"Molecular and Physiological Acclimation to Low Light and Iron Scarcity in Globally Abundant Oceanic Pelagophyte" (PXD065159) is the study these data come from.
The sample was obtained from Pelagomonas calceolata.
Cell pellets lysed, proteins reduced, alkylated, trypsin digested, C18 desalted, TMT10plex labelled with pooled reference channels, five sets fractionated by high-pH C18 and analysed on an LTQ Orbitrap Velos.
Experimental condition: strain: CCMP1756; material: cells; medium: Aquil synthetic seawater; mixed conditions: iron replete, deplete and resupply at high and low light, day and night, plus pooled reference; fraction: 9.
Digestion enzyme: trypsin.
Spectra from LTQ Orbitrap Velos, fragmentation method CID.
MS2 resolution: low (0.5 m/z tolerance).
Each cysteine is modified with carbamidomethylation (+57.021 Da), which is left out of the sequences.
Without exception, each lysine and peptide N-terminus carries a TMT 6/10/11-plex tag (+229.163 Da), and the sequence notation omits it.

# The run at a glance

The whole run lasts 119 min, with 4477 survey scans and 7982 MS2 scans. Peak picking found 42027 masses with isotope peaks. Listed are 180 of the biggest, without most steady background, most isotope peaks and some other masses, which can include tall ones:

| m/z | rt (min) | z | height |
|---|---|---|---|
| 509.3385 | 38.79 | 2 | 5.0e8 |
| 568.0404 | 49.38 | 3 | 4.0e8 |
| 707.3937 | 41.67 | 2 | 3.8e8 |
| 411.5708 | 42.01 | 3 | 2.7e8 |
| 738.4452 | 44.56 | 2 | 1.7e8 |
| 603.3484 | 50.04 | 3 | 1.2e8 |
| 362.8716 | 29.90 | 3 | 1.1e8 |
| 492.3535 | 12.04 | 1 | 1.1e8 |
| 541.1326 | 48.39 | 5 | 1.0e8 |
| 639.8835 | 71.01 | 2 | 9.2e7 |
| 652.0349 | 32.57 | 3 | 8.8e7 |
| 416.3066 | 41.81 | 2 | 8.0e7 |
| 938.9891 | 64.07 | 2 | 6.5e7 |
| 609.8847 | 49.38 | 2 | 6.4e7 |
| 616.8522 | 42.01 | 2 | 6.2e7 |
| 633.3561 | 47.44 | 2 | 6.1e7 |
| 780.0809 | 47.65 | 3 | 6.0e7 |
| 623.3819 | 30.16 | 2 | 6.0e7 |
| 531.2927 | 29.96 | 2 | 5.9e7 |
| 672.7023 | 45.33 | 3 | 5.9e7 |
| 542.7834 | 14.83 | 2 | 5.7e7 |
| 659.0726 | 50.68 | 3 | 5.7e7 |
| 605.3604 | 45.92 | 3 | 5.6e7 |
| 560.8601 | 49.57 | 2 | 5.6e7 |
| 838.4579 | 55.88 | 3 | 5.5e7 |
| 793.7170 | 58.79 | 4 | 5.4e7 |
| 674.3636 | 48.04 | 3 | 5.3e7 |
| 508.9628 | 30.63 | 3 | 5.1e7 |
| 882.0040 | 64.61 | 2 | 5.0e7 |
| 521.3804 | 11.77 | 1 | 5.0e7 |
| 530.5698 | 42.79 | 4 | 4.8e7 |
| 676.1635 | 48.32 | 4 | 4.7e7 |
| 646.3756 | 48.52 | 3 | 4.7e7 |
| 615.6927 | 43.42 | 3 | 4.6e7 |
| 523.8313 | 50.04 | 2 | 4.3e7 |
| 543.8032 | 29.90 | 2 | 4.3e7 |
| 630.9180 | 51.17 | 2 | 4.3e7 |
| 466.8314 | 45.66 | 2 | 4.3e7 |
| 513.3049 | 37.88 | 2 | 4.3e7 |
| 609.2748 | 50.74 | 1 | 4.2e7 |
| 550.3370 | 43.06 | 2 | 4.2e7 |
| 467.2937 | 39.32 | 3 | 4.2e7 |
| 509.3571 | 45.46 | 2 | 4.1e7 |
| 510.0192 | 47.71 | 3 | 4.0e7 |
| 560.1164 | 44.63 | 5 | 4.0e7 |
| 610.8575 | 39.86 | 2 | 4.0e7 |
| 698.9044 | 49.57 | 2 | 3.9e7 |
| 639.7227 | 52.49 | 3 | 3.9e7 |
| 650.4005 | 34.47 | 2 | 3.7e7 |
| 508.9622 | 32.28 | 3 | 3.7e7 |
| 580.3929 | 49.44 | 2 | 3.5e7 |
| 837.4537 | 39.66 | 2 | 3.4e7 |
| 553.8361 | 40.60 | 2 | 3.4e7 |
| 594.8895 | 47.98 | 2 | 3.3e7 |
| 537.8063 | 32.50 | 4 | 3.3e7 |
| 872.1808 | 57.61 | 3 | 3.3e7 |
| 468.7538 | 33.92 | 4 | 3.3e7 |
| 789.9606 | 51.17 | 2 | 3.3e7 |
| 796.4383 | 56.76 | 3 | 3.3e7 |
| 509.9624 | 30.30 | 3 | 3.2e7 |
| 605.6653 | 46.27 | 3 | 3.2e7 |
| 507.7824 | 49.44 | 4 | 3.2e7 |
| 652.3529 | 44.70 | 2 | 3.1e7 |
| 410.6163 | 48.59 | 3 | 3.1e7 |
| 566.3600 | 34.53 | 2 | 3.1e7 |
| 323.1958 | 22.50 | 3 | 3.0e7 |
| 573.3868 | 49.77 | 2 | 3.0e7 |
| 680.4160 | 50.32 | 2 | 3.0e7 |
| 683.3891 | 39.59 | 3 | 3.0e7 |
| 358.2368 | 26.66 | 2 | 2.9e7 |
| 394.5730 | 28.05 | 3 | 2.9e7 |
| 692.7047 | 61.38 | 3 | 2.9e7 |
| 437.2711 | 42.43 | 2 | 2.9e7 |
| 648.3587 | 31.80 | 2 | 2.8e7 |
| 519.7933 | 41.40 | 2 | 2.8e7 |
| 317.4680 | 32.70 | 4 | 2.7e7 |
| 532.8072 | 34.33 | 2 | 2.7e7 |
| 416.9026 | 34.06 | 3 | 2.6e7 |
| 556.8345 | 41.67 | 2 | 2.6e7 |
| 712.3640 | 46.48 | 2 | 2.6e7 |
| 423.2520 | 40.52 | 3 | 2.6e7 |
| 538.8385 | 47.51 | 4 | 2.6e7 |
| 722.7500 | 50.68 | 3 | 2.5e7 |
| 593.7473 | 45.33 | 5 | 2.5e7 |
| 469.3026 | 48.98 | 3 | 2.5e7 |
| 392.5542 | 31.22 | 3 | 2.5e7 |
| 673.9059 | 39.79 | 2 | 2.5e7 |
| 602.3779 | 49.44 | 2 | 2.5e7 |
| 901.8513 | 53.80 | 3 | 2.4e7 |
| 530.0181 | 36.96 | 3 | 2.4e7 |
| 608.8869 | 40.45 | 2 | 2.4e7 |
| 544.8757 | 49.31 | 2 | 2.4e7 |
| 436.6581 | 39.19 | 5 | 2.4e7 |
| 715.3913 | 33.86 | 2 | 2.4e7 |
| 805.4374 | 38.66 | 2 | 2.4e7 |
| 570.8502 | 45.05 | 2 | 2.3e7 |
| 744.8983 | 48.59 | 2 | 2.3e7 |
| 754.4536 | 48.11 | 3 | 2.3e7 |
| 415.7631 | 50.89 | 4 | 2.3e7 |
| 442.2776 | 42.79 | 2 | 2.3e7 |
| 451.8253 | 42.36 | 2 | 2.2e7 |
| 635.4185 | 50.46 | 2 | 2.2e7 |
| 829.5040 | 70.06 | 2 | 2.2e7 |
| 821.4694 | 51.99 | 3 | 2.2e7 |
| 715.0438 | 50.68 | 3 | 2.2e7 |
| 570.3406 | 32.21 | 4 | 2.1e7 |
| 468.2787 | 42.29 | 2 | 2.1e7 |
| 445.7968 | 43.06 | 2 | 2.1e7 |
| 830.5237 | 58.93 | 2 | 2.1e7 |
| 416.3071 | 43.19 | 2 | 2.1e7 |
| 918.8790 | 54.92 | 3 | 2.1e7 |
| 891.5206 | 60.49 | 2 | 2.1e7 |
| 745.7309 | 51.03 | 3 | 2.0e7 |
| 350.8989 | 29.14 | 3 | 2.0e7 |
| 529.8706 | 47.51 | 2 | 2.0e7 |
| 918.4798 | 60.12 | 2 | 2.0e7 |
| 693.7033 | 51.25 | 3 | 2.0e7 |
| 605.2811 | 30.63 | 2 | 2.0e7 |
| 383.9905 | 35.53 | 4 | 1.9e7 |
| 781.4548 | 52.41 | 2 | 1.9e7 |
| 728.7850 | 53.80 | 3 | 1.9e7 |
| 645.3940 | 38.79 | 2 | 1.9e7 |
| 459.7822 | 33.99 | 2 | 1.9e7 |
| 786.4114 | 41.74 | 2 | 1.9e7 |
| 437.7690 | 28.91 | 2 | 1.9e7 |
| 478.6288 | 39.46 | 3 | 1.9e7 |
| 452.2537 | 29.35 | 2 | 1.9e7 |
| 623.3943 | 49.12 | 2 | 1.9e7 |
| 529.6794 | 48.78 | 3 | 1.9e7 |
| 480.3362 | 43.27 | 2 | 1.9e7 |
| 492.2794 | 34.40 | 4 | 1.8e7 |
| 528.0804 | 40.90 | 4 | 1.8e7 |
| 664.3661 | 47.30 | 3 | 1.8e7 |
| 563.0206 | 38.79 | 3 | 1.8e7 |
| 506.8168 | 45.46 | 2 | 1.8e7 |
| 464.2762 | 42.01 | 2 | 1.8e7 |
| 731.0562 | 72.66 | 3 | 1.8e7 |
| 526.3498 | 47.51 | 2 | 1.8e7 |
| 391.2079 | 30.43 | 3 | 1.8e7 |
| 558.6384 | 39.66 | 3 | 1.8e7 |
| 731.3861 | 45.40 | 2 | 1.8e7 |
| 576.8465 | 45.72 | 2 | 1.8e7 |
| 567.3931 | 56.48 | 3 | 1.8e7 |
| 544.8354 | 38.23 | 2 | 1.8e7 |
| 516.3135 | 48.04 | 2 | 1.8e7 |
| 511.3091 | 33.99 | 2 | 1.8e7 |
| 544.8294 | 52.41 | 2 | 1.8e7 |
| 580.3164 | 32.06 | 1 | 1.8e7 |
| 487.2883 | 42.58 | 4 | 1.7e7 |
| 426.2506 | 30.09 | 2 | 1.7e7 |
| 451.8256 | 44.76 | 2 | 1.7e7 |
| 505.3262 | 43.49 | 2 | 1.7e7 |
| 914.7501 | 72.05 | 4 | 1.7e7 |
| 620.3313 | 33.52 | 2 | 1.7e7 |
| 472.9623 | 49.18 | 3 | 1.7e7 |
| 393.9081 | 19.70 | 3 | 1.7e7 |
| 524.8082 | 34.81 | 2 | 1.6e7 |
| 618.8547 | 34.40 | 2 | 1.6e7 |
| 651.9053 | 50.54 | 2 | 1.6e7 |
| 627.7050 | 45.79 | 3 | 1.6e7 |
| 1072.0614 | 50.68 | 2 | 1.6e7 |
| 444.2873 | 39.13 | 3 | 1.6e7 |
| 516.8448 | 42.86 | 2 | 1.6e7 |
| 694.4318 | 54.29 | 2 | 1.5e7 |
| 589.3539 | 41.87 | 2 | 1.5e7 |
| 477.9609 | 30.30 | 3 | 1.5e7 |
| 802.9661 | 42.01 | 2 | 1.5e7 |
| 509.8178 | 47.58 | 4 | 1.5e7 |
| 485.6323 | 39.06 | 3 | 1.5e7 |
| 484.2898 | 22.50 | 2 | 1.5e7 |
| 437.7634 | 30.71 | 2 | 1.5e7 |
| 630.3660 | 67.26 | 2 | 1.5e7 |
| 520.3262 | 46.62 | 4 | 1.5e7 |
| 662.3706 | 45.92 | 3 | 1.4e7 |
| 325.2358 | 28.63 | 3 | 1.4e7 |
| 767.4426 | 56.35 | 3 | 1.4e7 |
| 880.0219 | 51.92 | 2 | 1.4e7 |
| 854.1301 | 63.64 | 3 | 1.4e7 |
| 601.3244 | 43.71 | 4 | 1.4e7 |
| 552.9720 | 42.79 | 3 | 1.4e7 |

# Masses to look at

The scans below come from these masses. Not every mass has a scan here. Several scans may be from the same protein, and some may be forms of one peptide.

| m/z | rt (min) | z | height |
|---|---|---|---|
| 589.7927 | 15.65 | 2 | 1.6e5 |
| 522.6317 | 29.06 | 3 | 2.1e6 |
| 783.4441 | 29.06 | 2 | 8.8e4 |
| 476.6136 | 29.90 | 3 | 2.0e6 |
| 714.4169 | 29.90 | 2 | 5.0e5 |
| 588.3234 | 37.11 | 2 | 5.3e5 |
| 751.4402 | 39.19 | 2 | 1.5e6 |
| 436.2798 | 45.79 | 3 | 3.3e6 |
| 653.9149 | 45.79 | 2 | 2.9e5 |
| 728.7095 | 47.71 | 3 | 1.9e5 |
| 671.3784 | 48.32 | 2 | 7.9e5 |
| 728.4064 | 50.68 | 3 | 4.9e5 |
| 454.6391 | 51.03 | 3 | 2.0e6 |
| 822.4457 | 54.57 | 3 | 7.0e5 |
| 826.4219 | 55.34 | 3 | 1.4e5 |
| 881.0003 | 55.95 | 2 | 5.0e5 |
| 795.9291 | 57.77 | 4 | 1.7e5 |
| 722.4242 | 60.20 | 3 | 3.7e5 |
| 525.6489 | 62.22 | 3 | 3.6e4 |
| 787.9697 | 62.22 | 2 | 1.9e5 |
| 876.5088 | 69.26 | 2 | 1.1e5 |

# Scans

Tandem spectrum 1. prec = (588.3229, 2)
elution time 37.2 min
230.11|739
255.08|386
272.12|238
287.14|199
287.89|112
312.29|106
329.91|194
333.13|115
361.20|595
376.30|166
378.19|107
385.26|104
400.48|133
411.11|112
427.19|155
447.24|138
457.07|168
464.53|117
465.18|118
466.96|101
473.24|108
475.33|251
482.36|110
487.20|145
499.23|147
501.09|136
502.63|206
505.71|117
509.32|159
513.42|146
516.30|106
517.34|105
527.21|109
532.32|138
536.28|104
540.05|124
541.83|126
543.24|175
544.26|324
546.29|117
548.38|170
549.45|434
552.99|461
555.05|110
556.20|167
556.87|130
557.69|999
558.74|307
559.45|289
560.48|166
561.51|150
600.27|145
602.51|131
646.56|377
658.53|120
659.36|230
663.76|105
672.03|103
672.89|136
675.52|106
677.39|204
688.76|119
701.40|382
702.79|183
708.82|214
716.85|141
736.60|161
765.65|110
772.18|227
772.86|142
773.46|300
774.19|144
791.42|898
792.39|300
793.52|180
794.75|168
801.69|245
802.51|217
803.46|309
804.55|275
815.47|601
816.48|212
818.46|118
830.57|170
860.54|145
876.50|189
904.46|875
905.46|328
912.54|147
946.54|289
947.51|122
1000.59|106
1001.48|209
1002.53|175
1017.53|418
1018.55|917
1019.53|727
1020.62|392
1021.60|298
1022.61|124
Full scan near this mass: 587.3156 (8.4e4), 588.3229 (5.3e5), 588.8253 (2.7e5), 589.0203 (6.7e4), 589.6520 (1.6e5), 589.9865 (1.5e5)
Ions assigned: 272.12 [y2+ +PR], 385.26 [y3+ +L], 499.23 [y4+ +N], 600.27 [y5+ +T], 701.40 [y6+ +T], 815.47 [y7+ +N], 361.20 [b1+ +M], 475.33 [b2+ +N], 677.39 [b4+ +TT], 791.42 [b5+ +N], 904.46 [b6+ +L], 1001.48 [b7+ +P], 659.36 [b4-H2O+], 333.13 [a1+], 447.24 [a2+], 548.38 [a3+], 792.39 [b5+ M+1], 816.48 [y7+ M+1], 905.46 [b6+ M+1]
Match: MNTTNLPR
Match probability: 99%
Protein: Protein kinase domain-containing protein (PECAL_2P25830, A0A8J2WX76)

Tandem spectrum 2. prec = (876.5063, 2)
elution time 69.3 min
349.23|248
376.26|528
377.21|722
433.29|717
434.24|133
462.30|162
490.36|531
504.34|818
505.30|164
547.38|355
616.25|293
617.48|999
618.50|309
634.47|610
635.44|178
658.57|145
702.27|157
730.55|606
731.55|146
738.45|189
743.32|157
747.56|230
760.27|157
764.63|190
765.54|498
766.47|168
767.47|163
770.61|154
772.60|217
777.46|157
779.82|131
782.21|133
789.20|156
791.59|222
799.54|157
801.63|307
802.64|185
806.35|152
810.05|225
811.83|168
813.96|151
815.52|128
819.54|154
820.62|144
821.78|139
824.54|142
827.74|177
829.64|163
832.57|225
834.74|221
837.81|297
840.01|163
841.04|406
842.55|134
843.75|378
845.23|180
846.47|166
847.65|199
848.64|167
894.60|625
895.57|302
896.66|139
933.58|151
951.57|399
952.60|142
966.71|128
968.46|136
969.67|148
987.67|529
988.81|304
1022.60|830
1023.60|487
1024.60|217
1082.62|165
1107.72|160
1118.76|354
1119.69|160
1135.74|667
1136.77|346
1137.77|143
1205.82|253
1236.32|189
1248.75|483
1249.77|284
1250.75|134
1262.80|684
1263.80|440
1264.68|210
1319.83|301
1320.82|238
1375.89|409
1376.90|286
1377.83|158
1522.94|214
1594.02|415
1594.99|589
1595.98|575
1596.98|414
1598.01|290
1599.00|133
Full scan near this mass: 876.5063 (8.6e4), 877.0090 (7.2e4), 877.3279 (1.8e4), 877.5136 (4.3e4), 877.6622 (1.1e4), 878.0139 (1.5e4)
Ions assigned: 376.26 [y1+ +K], 433.29 [y2+ +G], 504.34 [y3+ +A], 617.48 [y4+ +L], 730.55 [y5+ +I], 801.63 [y6+ +A], 987.67 [y8+ +EG], 1118.76 [y9+ +M], 1205.82 [y10+ +S], 1262.80 [y11+ +G], 1375.89 [y12+ +L], 377.21 [b1+ +F], 490.36 [b2+ +L], 547.38 [b3+ +G], 634.47 [b4+ +S], 765.54 [b5+ +M], 894.60 [b6+ +E], 951.57 [b7+ +G], 1022.60 [b8+ +A], 1135.74 [b9+ +I], 1248.75 [b10+ +L], 1319.83 [b11+ +A], 969.67 [y8-H2O+], 747.56 [b5-H2O+], 933.58 [b7-H2O+], 349.23 [a1+], 462.30 [a2+], 434.24 [y2+ M+1], 505.30 [y3+ M+1], 618.50 [y4+ M+1], 635.44 [b4+ M+1], 731.55 [y5+ M+1], 766.47 [b5+ M+1], 802.64 [y6+ M+1], 895.57 [b6+ M+1], 952.60 [b7+ M+1], 988.81 [y8+ M+1], 1023.60 [b8+ M+1], 1119.69 [y9+ M+1], 1136.77 [b9+ M+1], 1249.77 [b10+ M+1], 1263.80 [y11+ M+1], 1320.82 [b11+ M+1], 1376.90 [y12+ M+1]
Match: FLGSMEGAILAGK
Match probability: 99%
Protein: Amine oxidase (PECAL_3P16910, A0A8J2WXS0)

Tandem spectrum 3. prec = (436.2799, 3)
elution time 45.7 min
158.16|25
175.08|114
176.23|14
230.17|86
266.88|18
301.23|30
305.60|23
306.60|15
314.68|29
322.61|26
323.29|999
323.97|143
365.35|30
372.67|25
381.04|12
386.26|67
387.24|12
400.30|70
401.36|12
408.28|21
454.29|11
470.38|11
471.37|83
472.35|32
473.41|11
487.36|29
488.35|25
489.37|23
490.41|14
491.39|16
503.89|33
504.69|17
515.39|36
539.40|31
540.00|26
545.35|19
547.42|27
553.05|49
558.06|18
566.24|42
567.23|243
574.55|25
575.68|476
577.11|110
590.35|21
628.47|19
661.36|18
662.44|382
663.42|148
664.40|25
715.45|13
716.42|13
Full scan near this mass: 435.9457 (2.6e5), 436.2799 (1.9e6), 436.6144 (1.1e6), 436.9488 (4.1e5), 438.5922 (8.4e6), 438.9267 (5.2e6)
Ions assigned: 175.08 [y1+ +R], 503.89 [y6++], 301.23 [b1+ +A], 400.30 [b2+ +V], 547.42 [b3+ +F], 662.44 [b4+ +D], 567.23 [b6++ +LK], 158.16 [y1-NH3+], 515.39 [y2-NH3+], 401.36 [b2+ M+1], 663.42 [b4+ M+1]
Match: AVFDLKR
Match probability: 90%
Protein: Uncharacterized protein (PCAL00307_LOCUS5797, A0A7S3ZQA9)

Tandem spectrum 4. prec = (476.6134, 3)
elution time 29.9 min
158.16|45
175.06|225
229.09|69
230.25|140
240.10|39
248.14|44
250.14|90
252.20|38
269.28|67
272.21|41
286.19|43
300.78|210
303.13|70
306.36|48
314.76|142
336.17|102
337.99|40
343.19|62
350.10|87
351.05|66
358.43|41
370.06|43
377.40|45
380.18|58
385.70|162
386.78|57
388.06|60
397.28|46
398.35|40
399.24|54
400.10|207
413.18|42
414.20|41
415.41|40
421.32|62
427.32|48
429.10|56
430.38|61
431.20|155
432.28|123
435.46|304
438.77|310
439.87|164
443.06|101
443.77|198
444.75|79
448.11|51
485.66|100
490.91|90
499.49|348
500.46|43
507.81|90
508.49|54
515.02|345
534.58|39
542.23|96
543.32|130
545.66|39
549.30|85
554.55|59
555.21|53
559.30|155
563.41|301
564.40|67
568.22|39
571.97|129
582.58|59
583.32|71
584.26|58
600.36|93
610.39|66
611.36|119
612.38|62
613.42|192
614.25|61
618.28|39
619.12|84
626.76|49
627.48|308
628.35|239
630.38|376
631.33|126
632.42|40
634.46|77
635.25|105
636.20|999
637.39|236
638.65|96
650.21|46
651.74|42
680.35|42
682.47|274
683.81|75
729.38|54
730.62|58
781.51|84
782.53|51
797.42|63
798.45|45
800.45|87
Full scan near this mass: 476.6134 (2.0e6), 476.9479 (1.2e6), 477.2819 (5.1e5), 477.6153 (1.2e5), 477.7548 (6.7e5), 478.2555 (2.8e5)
Ions assigned: 175.06 [y1+ +R], 303.13 [y2+ +Q], 431.20 [y3+ +Q], 559.30 [y4+ +Q], 630.38 [y5+ +A], 729.38 [y6+ +V], 800.45 [y7+ +A], 543.32 [y9++ +RE], 343.19 [b1+ +L], 250.14 [b2++ +R], 314.76 [b3++ +E], 435.46 [b6++ +AVA], 499.49 [b7++ +Q], 563.41 [b8++ +Q], 627.48 [b9++ +Q], 542.23 [y4-NH3+], 610.39 [b3-H2O+], 611.36 [b3-NH3+], 600.36 [a3+], 612.38 [b3-NH3+ M+1], 631.33 [y5+ M+1]
Match: LREAVAQQQR
Match probability: 99%
Protein: J domain-containing protein (PECAL_1P01420, A0A8J2WW62)

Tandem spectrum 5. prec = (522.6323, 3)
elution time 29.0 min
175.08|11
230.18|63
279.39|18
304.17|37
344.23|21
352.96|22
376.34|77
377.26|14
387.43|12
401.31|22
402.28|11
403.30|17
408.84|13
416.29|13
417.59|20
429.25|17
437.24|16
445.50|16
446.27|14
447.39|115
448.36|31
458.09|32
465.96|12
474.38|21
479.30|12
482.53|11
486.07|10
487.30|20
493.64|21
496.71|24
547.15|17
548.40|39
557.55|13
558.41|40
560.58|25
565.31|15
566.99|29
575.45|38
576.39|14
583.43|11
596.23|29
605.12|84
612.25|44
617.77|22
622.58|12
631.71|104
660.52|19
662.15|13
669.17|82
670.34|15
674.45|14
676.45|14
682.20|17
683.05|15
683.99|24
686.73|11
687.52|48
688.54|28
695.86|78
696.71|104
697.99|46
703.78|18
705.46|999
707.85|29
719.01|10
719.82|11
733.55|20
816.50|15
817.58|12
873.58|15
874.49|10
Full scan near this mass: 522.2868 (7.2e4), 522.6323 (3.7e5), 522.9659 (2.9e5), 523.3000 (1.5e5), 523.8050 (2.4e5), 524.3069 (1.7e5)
Ions assigned: 376.34 [y1+ +K], 447.39 [y2+ +A], 575.45 [y3+ +Q], 733.55 [y5+ +GT], 344.23 [b1+ +N], 401.31 [b2+ +G], 548.40 [b3+ +F], 352.96 [b4++ +R], 560.58 [b8++], 558.41 [y3-NH3+], 687.52 [b4-NH3+], 377.26 [y1+ M+1], 448.36 [y2+ M+1], 576.39 [y3+ M+1]
Match: NGFREGTQAK
Match probability: 99%
Protein: Amino acid transporter transmembrane domain-containing protein (PECAL_2P03970, A0A8J2WGE6)

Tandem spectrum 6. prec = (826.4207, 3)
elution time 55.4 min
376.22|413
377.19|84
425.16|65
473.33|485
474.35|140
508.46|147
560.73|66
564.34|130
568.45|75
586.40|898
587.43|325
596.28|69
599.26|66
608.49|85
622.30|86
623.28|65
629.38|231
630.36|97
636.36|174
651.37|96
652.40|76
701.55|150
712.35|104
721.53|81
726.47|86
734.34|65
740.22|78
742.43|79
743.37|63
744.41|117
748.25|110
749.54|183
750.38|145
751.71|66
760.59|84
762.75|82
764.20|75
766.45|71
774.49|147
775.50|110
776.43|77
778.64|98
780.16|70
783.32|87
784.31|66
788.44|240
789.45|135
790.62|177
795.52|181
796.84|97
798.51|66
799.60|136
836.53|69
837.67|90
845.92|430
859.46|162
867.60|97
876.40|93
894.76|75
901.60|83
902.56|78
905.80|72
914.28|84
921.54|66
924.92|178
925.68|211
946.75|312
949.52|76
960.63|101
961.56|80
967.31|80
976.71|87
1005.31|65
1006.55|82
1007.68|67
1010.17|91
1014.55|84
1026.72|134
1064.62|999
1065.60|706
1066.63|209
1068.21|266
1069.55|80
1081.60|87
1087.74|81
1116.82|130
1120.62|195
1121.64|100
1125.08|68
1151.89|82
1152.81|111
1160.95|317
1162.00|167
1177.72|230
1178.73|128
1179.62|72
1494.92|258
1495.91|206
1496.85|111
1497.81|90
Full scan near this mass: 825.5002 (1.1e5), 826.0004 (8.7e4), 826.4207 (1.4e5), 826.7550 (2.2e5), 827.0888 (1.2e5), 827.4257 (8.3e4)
Ions assigned: 629.38 [y7+], 744.41 [y8+ +D], 508.46 [y10++ +RD], 622.30 [y12++ +VE], 845.92 [y16++], 946.75 [y18++ +SD], 1068.21 [y21++ +GAD], 586.40 [b4+], 788.44 [b6+ +SD], 1006.55 [b8+ +AF], 867.60 [b14++], 924.92 [b15++ +D], 960.63 [b16++ +A], 1010.17 [b17++ +V], 1116.82 [b20++ +AAA], 726.47 [y8-H2O+], 836.53 [y16-H2O++], 568.45 [b4-H2O+], 859.46 [y9+ or b7+], 587.43 [b4+ M+1], 630.36 [y7+ M+1], 789.45 [b6+ M+1]
Match: LGADSDAFVEVERDDAVAAAAR
Match probability: 99%
Protein: PARP (PECAL_4P19830, A0A8J2SWK4)

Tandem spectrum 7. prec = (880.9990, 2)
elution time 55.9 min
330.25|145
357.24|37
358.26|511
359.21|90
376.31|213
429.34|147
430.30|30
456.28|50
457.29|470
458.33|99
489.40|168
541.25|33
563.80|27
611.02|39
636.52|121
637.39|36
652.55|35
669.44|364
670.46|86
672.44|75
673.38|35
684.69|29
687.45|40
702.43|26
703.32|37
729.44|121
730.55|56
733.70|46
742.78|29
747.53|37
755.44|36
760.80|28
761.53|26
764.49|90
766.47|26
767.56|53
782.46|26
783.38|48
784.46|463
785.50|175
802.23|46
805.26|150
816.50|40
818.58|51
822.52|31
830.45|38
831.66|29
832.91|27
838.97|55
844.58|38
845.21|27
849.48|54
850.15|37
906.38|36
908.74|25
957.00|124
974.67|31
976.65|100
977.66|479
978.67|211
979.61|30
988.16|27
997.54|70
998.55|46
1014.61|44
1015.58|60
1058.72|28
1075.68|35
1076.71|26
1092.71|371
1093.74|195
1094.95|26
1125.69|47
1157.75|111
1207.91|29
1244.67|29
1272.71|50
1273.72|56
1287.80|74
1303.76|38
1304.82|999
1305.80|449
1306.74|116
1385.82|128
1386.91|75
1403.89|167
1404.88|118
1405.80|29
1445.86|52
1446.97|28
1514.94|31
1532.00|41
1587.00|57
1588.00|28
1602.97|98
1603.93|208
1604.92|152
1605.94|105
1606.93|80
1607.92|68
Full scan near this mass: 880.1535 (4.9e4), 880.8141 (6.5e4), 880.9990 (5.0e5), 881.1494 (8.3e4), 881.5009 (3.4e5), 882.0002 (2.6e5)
Ions assigned: 376.31 [y1+ +K], 489.40 [y2+ +L], 636.52 [y3+ +F], 764.49 [y4+ +Q], 977.66 [y6+ +VN], 1092.71 [y7+ +D], 1304.82 [y9+ +PD], 1403.89 [y10+ +V], 702.43 [y10++], 358.26 [b1+ +Q], 457.29 [b2+ +V], 669.44 [b4+ +PD], 784.46 [b5+ +D], 997.54 [b7+ +VN], 1125.69 [b8+ +Q], 1272.71 [b9+ +F], 1385.82 [b10+ +L], 747.53 [y4-NH3+], 1075.68 [y7-NH3+], 1287.80 [y9-NH3+], 652.55 [b4-NH3+], 766.47 [b5-H2O+], 330.25 [a1+], 429.34 [a2+], 1244.67 [a9+], 359.21 [b1+ M+1], 458.33 [b2+ M+1], 637.39 [y3+ M+1], 670.46 [b4+ M+1], 785.50 [b5+ M+1], 978.67 [y6+ M+1], 998.55 [b7+ M+1], 1076.71 [y7-NH3+ M+1], 1093.74 [y7+ M+1], 1305.80 [y9+ M+1], 1386.91 [b10+ M+1], 1404.88 [y10+ M+1]
Match: QVPDDVNQFLK
Match probability: 99%
Protein: Ubiquitin-activating enzyme E1 C-terminal domain-containing protein (PECAL_6P04390, A0A8J2X3C7)

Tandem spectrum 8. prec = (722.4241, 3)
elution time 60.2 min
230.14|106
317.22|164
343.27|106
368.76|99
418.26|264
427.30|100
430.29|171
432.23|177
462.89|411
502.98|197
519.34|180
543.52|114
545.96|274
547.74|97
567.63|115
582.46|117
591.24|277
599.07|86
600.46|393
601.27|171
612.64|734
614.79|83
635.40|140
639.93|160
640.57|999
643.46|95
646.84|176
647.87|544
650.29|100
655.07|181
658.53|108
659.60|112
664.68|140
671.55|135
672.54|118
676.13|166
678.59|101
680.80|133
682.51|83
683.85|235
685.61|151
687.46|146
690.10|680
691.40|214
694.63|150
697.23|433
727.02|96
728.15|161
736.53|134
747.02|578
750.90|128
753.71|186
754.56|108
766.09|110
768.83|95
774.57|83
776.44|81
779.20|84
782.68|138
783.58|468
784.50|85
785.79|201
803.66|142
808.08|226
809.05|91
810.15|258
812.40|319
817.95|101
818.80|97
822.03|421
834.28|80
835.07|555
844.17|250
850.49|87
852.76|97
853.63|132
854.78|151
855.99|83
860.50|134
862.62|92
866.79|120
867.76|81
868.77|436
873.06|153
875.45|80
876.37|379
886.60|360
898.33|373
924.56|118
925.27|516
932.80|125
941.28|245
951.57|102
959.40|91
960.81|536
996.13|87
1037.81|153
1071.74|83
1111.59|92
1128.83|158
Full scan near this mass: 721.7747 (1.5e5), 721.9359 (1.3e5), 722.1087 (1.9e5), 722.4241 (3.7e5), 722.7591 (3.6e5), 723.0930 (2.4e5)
Ions assigned: 317.22 [y3+ +AAR], 430.29 [y4+ +L], 543.52 [y5+ +L], 600.46 [y6+ +G], 671.55 [y7+ +A], 886.60 [y9+ +TN], 853.63 [b7+], 924.56 [b8+ +A], 640.57 [b12++], 783.58 [b15++ +TNA], 812.40 [b16++ +G], 868.77 [b17++ +L], 925.27 [b18++ +L], 960.81 [b19++ +A], 996.13 [b20++ +A], 635.40 [b5-H2O+], 582.46 [b4+ or y6-H2O+], 601.27 [y6+ M+1]
Match: GVPVATVAIGNATNAGLLAAR
Match probability: 99%
Protein: phosphoribosylaminoimidazole carboxylase (PECAL_2P11540, A0A8J2SB06)

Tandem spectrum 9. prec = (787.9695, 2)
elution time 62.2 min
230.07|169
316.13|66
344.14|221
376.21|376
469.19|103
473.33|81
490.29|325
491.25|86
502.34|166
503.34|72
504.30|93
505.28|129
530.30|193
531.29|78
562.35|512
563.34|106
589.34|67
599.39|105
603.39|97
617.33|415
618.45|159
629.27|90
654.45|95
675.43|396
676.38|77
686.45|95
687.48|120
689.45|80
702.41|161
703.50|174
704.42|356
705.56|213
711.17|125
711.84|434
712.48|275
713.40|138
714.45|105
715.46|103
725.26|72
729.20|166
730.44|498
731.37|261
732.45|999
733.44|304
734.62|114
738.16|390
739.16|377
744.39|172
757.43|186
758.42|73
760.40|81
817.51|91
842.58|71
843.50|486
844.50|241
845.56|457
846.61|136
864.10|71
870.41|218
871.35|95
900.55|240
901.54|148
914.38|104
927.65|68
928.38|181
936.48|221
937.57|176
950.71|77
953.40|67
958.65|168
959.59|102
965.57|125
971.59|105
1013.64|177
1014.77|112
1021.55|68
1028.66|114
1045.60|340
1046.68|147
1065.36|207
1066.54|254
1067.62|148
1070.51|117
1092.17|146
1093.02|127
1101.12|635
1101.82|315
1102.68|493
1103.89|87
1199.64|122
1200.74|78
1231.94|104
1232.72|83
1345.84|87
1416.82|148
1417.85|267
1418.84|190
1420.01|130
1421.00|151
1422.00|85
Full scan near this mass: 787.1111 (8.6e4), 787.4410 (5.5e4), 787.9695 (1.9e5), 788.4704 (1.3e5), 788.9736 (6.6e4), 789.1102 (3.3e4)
Ions assigned: 376.21 [y1+ +K], 505.28 [y2+ +E], 562.35 [y3+ +G], 675.43 [y4+ +L], 732.45 [y5+ +G], 845.56 [y6+ +I], 958.65 [y7+ +L], 1045.60 [y8+ +S], 344.14 [b1+ +N], 530.30 [b2+ +W], 617.33 [b3+ +S], 730.44 [b4+ +L], 843.50 [b5+ +I], 900.55 [b6+ +G], 1013.64 [b7+ +L], 1070.51 [b8+ +G], 1199.64 [b9+ +E], 1028.66 [y8-NH3+], 599.39 [b3-H2O+], 712.48 [b4-H2O+], 316.13 [a1+], 502.34 [a2+], 589.34 [a3+], 702.41 [a4+], 531.29 [b2+ M+1], 563.34 [y3+ M+1], 618.45 [b3+ M+1], 676.38 [y4+ M+1], 731.37 [b4+ M+1], 733.44 [y5+ M+1], 844.50 [b5+ M+1], 846.61 [y6+ M+1], 901.54 [b6+ M+1], 959.59 [y7+ M+1], 1014.77 [b7+ M+1], 1046.68 [y8+ M+1], 1200.74 [b9+ M+1]
Match: NWSLIGLGEK
Match probability: 99%
Protein: Ubiquitin-activating enzyme E1 C-terminal domain-containing protein (PECAL_6P04390, A0A8J2X3C7)

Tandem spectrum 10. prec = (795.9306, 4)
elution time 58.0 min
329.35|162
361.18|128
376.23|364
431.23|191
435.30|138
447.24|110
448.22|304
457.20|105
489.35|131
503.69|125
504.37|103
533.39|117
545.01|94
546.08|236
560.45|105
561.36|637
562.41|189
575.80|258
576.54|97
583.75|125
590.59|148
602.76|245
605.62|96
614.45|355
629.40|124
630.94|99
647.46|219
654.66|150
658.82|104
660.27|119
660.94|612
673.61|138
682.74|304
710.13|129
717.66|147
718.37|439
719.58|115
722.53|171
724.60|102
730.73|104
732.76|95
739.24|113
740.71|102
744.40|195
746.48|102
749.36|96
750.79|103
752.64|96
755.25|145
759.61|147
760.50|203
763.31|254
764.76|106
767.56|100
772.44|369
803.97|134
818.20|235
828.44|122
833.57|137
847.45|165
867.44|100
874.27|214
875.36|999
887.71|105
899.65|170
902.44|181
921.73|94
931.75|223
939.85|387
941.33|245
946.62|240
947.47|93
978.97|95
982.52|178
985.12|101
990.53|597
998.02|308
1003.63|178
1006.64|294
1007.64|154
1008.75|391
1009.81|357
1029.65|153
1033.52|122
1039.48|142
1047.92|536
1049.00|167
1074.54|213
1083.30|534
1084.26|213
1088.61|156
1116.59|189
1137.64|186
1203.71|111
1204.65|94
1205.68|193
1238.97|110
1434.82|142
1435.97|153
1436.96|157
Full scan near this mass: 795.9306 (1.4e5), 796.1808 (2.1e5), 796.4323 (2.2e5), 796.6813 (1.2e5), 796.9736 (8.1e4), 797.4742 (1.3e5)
Ions assigned: -
Match: not identified

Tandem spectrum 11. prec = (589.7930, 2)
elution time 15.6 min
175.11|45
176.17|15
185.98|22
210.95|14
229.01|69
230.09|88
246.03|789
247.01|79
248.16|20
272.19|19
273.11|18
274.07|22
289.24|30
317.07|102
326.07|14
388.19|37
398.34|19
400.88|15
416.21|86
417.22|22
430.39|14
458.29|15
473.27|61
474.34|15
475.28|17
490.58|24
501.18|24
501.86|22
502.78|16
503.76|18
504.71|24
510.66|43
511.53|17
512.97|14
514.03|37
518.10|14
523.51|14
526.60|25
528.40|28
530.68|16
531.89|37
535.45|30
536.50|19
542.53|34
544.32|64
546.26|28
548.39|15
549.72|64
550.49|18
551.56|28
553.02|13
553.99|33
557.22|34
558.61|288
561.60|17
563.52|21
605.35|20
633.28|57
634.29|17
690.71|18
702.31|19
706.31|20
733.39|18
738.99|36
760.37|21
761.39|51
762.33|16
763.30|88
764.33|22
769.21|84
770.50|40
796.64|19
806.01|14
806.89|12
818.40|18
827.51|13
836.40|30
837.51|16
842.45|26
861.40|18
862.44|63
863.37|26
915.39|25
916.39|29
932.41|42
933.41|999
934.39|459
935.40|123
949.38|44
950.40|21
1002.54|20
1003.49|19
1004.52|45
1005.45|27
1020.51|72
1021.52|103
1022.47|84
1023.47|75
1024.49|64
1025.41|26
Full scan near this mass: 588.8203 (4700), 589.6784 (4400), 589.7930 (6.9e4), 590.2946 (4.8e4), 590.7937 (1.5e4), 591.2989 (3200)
Ions assigned: 175.11 [y1+ +R], 246.03 [y2+ +A], 546.26 [y5+ +QGD], 706.31 [y6+ +C], 763.30 [y7+ +G], 862.44 [y8+ +V], 317.07 [b1+ +S], 416.21 [b2+ +V], 473.27 [b3+ +G], 633.28 [b4+ +C], 761.39 [b5+ +Q], 933.41 [b7+ +GD], 1004.52 [b8+ +A], 915.39 [b7-H2O+], 916.39 [b7-NH3+], 289.24 [a1+], 388.19 [a2+], 605.35 [a4+], 417.22 [b2+ M+1], 474.34 [b3+ M+1], 634.29 [b4+ M+1], 762.33 [b5+ M+1], 764.33 [y7+ M+1], 863.37 [y8+ M+1], 934.39 [b7+ M+1], 1005.45 [b8+ M+1]
Match: SVGCQGDAR
Match probability: 99%
Protein: GMP synthase (glutamine-hydrolyzing) (PECAL_2P03270, A0A8J2S838)

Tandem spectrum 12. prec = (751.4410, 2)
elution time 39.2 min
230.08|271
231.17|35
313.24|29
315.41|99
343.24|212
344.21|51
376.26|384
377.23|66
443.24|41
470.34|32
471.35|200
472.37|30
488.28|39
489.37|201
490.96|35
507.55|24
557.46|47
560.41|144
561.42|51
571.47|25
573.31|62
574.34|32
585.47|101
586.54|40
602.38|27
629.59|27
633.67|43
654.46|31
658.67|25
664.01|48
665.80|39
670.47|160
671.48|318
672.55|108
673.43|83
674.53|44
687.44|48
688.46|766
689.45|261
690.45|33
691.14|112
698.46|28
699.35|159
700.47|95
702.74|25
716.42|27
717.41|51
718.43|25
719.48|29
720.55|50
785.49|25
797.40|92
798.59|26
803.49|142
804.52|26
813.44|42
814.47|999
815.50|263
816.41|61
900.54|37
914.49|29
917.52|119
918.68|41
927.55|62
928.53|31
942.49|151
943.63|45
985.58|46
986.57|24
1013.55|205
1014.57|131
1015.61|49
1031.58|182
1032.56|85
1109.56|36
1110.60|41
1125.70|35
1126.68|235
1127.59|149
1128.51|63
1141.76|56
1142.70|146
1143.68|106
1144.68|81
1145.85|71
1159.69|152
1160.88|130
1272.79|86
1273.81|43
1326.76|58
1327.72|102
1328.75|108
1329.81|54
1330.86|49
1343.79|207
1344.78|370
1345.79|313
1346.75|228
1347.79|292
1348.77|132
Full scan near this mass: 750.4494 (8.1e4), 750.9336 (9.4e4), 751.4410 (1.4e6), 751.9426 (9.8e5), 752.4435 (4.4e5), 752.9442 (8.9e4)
Ions assigned: 376.26 [y1+ +K], 489.37 [y2+ +L], 560.41 [y3+ +A], 688.46 [y4+ +Q], 803.49 [y5+ +D], 917.52 [y6+ +N], 1031.58 [y7+ +N], 1159.69 [y8+ +Q], 343.24 [b1+ +L], 471.35 [b2+ +Q], 585.47 [b3+ +N], 699.35 [b4+ +N], 814.47 [b5+ +D], 942.49 [b6+ +Q], 1013.55 [b7+ +A], 1126.68 [b8+ +L], 670.47 [y4-H2O+], 671.48 [y4-NH3+], 785.49 [y5-H2O+], 900.54 [y6-NH3+], 1142.70 [y8-NH3+], 797.40 [b5-NH3+], 1109.56 [b8-NH3+], 315.41 [a1+], 443.24 [a2+], 557.46 [a3+], 914.49 [a6+], 985.58 [a7+], 377.23 [y1+ M+1], 561.42 [y3+ M+1], 586.54 [b3+ M+1], 672.55 [y4-NH3+ M+1], 689.45 [y4+ M+1], 700.47 [b4+ M+1], 798.59 [b5-NH3+ M+1], 804.52 [y5+ M+1], 815.50 [b5+ M+1], 918.68 [y6+ M+1], 943.63 [b6+ M+1], 1032.56 [y7+ M+1], 1127.59 [b8+ M+1], 1143.68 [y8-NH3+ M+1], 1160.88 [y8+ M+1]
Match: LQNNDQALK
Match probability: 99%
Protein: Uncharacterized protein (PECAL_5P27350, A0A8J2T1V6)

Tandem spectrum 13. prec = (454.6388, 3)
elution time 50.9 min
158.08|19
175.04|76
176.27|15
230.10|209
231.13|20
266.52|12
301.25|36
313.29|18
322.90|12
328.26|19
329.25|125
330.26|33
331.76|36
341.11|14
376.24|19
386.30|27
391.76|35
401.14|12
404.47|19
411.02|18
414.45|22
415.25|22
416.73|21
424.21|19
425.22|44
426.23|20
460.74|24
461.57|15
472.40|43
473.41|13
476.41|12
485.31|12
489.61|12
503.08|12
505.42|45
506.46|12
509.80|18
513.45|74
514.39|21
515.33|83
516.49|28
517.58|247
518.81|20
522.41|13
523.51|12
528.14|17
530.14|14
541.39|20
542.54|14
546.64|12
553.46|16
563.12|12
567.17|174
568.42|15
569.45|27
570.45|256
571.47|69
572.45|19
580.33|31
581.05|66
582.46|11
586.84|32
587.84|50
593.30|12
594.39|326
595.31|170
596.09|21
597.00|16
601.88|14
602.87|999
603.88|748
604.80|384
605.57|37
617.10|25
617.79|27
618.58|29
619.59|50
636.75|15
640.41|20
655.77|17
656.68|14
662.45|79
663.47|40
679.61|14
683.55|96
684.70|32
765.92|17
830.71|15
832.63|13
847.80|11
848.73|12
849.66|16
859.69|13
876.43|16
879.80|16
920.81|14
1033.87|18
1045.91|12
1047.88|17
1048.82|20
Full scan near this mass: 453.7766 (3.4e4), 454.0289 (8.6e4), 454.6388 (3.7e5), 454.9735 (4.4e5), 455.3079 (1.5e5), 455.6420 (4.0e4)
Ions assigned: 175.04 [y1+ +R], 517.58 [y7++], 329.25 [b1+ +V], 513.45 [b3+ +IA], 570.45 [b4+ +G], 683.55 [b5+ +I], 594.39 [b7++ +FK], 515.33 [y2-NH3+], 662.45 [y3-NH3+], 301.25 [a1+], 414.45 [a2+], 516.49 [y2-NH3+ M+1], 571.47 [b4+ M+1], 663.47 [y3-NH3+ M+1], 684.70 [b5+ M+1]
Match: VIAGIFKR
Match probability: 99%
Protein: Malonyl-CoA:ACP transacylase (MAT) domain-containing protein (PECAL_5P16000, A0A8J2SY08)

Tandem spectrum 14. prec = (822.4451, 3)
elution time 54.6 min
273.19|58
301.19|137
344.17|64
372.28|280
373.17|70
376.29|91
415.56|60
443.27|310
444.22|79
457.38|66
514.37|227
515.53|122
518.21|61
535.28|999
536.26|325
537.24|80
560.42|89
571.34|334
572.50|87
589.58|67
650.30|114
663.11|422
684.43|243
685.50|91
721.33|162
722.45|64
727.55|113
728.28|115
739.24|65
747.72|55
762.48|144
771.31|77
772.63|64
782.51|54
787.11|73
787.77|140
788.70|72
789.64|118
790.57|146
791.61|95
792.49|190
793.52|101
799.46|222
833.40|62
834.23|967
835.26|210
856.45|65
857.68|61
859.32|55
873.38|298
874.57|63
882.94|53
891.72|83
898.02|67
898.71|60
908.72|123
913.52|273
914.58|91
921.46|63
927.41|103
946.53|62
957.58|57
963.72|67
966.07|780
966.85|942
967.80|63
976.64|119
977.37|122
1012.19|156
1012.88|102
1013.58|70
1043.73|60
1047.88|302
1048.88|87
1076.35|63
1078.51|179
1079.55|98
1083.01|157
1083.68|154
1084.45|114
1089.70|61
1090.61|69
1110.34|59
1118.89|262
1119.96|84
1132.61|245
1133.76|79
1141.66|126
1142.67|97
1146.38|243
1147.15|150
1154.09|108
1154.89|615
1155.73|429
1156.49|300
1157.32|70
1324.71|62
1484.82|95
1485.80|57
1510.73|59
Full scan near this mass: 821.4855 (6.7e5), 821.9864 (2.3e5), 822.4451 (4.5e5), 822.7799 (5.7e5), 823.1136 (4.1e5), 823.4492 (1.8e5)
Ions assigned: 535.28 [y4+], 650.30 [y5+ +D], 721.33 [y6+ +A], 1078.51 [y7+ +K], 1324.71 [y9+ +FV], 663.11 [y9++], 727.55 [y10++ +E], 834.23 [y13++ +GGV], 891.72 [y14++ +D], 976.64 [y16++ +GL], 1012.19 [y17++ +A], 1047.88 [y18++ +A], 1083.01 [y19++ +A], 301.19 [b1+ +A], 372.28 [b2+ +A], 443.27 [b3+ +A], 514.37 [b4+ +A], 684.43 [b6+ +GL], 799.46 [b7+ +D], 856.45 [b8+ +G], 913.52 [b9+ +G], 1141.66 [b11+ +VE], 873.38 [b14++ +FVK], 908.72 [b15++ +A], 966.07 [b16++ +D], 1089.70 [b18++ +SC], 1146.38 [b19++ +L], 273.19 [a1+], 344.17 [a2+], 571.34 [b5+ or b11++], 373.17 [b2+ M+1], 444.22 [b3+ M+1], 536.26 [y4+ M+1], 685.50 [b6+ M+1], 722.45 [y6+ M+1], 914.58 [b9+ M+1], 1079.55 [y7+ M+1], 1142.67 [b11+ M+1]
Match: AAAAGLDGGVEFVKADSCLR
Match probability: 99%
Protein: Uncharacterized protein (PECAL_5P27350, A0A8J2T1V6)

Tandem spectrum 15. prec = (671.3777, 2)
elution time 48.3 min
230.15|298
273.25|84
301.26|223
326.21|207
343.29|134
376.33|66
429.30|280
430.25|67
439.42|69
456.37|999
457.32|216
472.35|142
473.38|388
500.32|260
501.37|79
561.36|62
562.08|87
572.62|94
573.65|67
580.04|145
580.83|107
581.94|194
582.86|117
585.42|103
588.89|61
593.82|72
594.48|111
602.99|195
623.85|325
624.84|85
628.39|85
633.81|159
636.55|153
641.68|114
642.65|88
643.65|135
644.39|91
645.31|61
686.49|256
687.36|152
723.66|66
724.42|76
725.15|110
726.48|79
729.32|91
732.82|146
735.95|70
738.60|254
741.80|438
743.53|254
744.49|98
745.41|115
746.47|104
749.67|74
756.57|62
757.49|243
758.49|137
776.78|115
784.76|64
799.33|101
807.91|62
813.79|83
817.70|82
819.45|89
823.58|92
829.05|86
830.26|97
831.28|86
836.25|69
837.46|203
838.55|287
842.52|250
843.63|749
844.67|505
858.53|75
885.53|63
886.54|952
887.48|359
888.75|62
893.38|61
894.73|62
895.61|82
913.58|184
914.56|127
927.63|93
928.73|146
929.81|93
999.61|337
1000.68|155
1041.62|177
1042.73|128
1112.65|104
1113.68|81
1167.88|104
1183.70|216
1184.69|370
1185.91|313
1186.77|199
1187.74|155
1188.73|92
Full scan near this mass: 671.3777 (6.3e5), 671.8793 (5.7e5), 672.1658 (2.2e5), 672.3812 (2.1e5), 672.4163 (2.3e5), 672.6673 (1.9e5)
Ions assigned: 343.29 [y3+ +PAR], 456.37 [y4+ +L], 585.42 [y5+ +E], 842.52 [y7+ +WA], 913.58 [y8+ +A], 1041.62 [y9+ +Q], 301.26 [b1+ +A], 429.30 [b2+ +Q], 500.32 [b3+ +A], 686.49 [b4+ +W], 757.49 [b5+ +A], 886.54 [b6+ +E], 999.61 [b7+ +L], 326.21 [y3-NH3+], 439.42 [y4-NH3+], 273.25 [a1+], 472.35 [a3+], 858.53 [a6+], 430.25 [b2+ M+1], 501.37 [b3+ M+1], 758.49 [b5+ M+1], 887.48 [b6+ M+1], 914.56 [y8+ M+1], 1000.68 [b7+ M+1], 1042.73 [y9+ M+1]
Match: AQAWAELPAR
Match probability: 99%
Protein: J domain-containing protein (PECAL_1P01420, A0A8J2WW62)

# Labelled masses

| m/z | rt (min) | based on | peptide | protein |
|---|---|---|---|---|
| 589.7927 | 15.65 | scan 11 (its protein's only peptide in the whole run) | SVGCQGDAR | GMP synthase (glutamine-hydrolyzing) (A0A8J2S838) (rests on one peptide) |
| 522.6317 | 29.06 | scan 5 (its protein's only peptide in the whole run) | NGFREGTQAK | Amino acid transporter transmembrane domain-containing protein (A0A8J2WGE6) (rests on one peptide) |
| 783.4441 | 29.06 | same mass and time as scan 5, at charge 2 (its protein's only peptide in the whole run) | NGFREGTQAK | Amino acid transporter transmembrane domain-containing protein (A0A8J2WGE6) (rests on one peptide) |
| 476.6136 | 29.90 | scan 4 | LREAVAQQQR | J domain-containing protein (A0A8J2WW62) |
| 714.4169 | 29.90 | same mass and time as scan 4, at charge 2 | LREAVAQQQR | J domain-containing protein (A0A8J2WW62) |
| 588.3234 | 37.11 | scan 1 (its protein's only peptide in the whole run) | MNTTNLPR | Protein kinase domain-containing protein (A0A8J2WX76) (rests on one peptide) |
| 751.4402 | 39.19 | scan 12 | LQNNDQALK | Uncharacterized protein (A0A8J2T1V6) |
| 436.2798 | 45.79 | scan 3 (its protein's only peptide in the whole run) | AVFDLKR | Uncharacterized protein (A0A7S3ZQA9) (rests on one peptide) |
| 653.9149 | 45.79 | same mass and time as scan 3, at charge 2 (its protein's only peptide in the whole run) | AVFDLKR | Uncharacterized protein (A0A7S3ZQA9) (rests on one peptide) |
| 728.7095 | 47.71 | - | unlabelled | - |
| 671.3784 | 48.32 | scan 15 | AQAWAELPAR | J domain-containing protein (A0A8J2WW62) |
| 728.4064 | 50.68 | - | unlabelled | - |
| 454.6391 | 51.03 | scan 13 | VIAGIFKR | Malonyl-CoA:ACP transacylase (MAT) domain-containing protein (A0A8J2SY08) |
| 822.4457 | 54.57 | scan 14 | AAAAGLDGGVEFVKADSCLR | Uncharacterized protein (A0A8J2T1V6) |
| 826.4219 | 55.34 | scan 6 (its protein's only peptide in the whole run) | LGADSDAFVEVERDDAVAAAAR | PARP (A0A8J2SWK4) (rests on one peptide) |
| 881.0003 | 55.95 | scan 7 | QVPDDVNQFLK | Ubiquitin-activating enzyme E1 C-terminal domain-containing protein (A0A8J2X3C7) |
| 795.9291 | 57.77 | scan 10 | unlabelled | - |
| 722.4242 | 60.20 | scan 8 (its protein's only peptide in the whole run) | GVPVATVAIGNATNAGLLAAR | phosphoribosylaminoimidazole carboxylase (A0A8J2SB06) (rests on one peptide) |
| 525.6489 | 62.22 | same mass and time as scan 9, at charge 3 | NWSLIGLGEK | Ubiquitin-activating enzyme E1 C-terminal domain-containing protein (A0A8J2X3C7) |
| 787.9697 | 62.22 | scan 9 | NWSLIGLGEK | Ubiquitin-activating enzyme E1 C-terminal domain-containing protein (A0A8J2X3C7) |
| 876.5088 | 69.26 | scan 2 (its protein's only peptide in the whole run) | FLGSMEGAILAGK | Amine oxidase (A0A8J2WXS0) (rests on one peptide) |

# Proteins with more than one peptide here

- Scans 4 and 15: 2 peptides of J domain-containing protein (PECAL_1P01420, A0A8J2WW62). These scans cover residues 207-216 and 302-311 of its 442 residues.
- Scans 7 and 9: 2 peptides of Ubiquitin-activating enzyme E1 C-terminal domain-containing protein (PECAL_6P04390, A0A8J2X3C7). These scans cover residues 447-456 and 620-630 of its 1033 residues.
- Scans 12 and 14: 2 peptides of Uncharacterized protein (PECAL_5P27350, A0A8J2T1V6). These scans cover residues 135-154 and 687-695 of its 771 residues.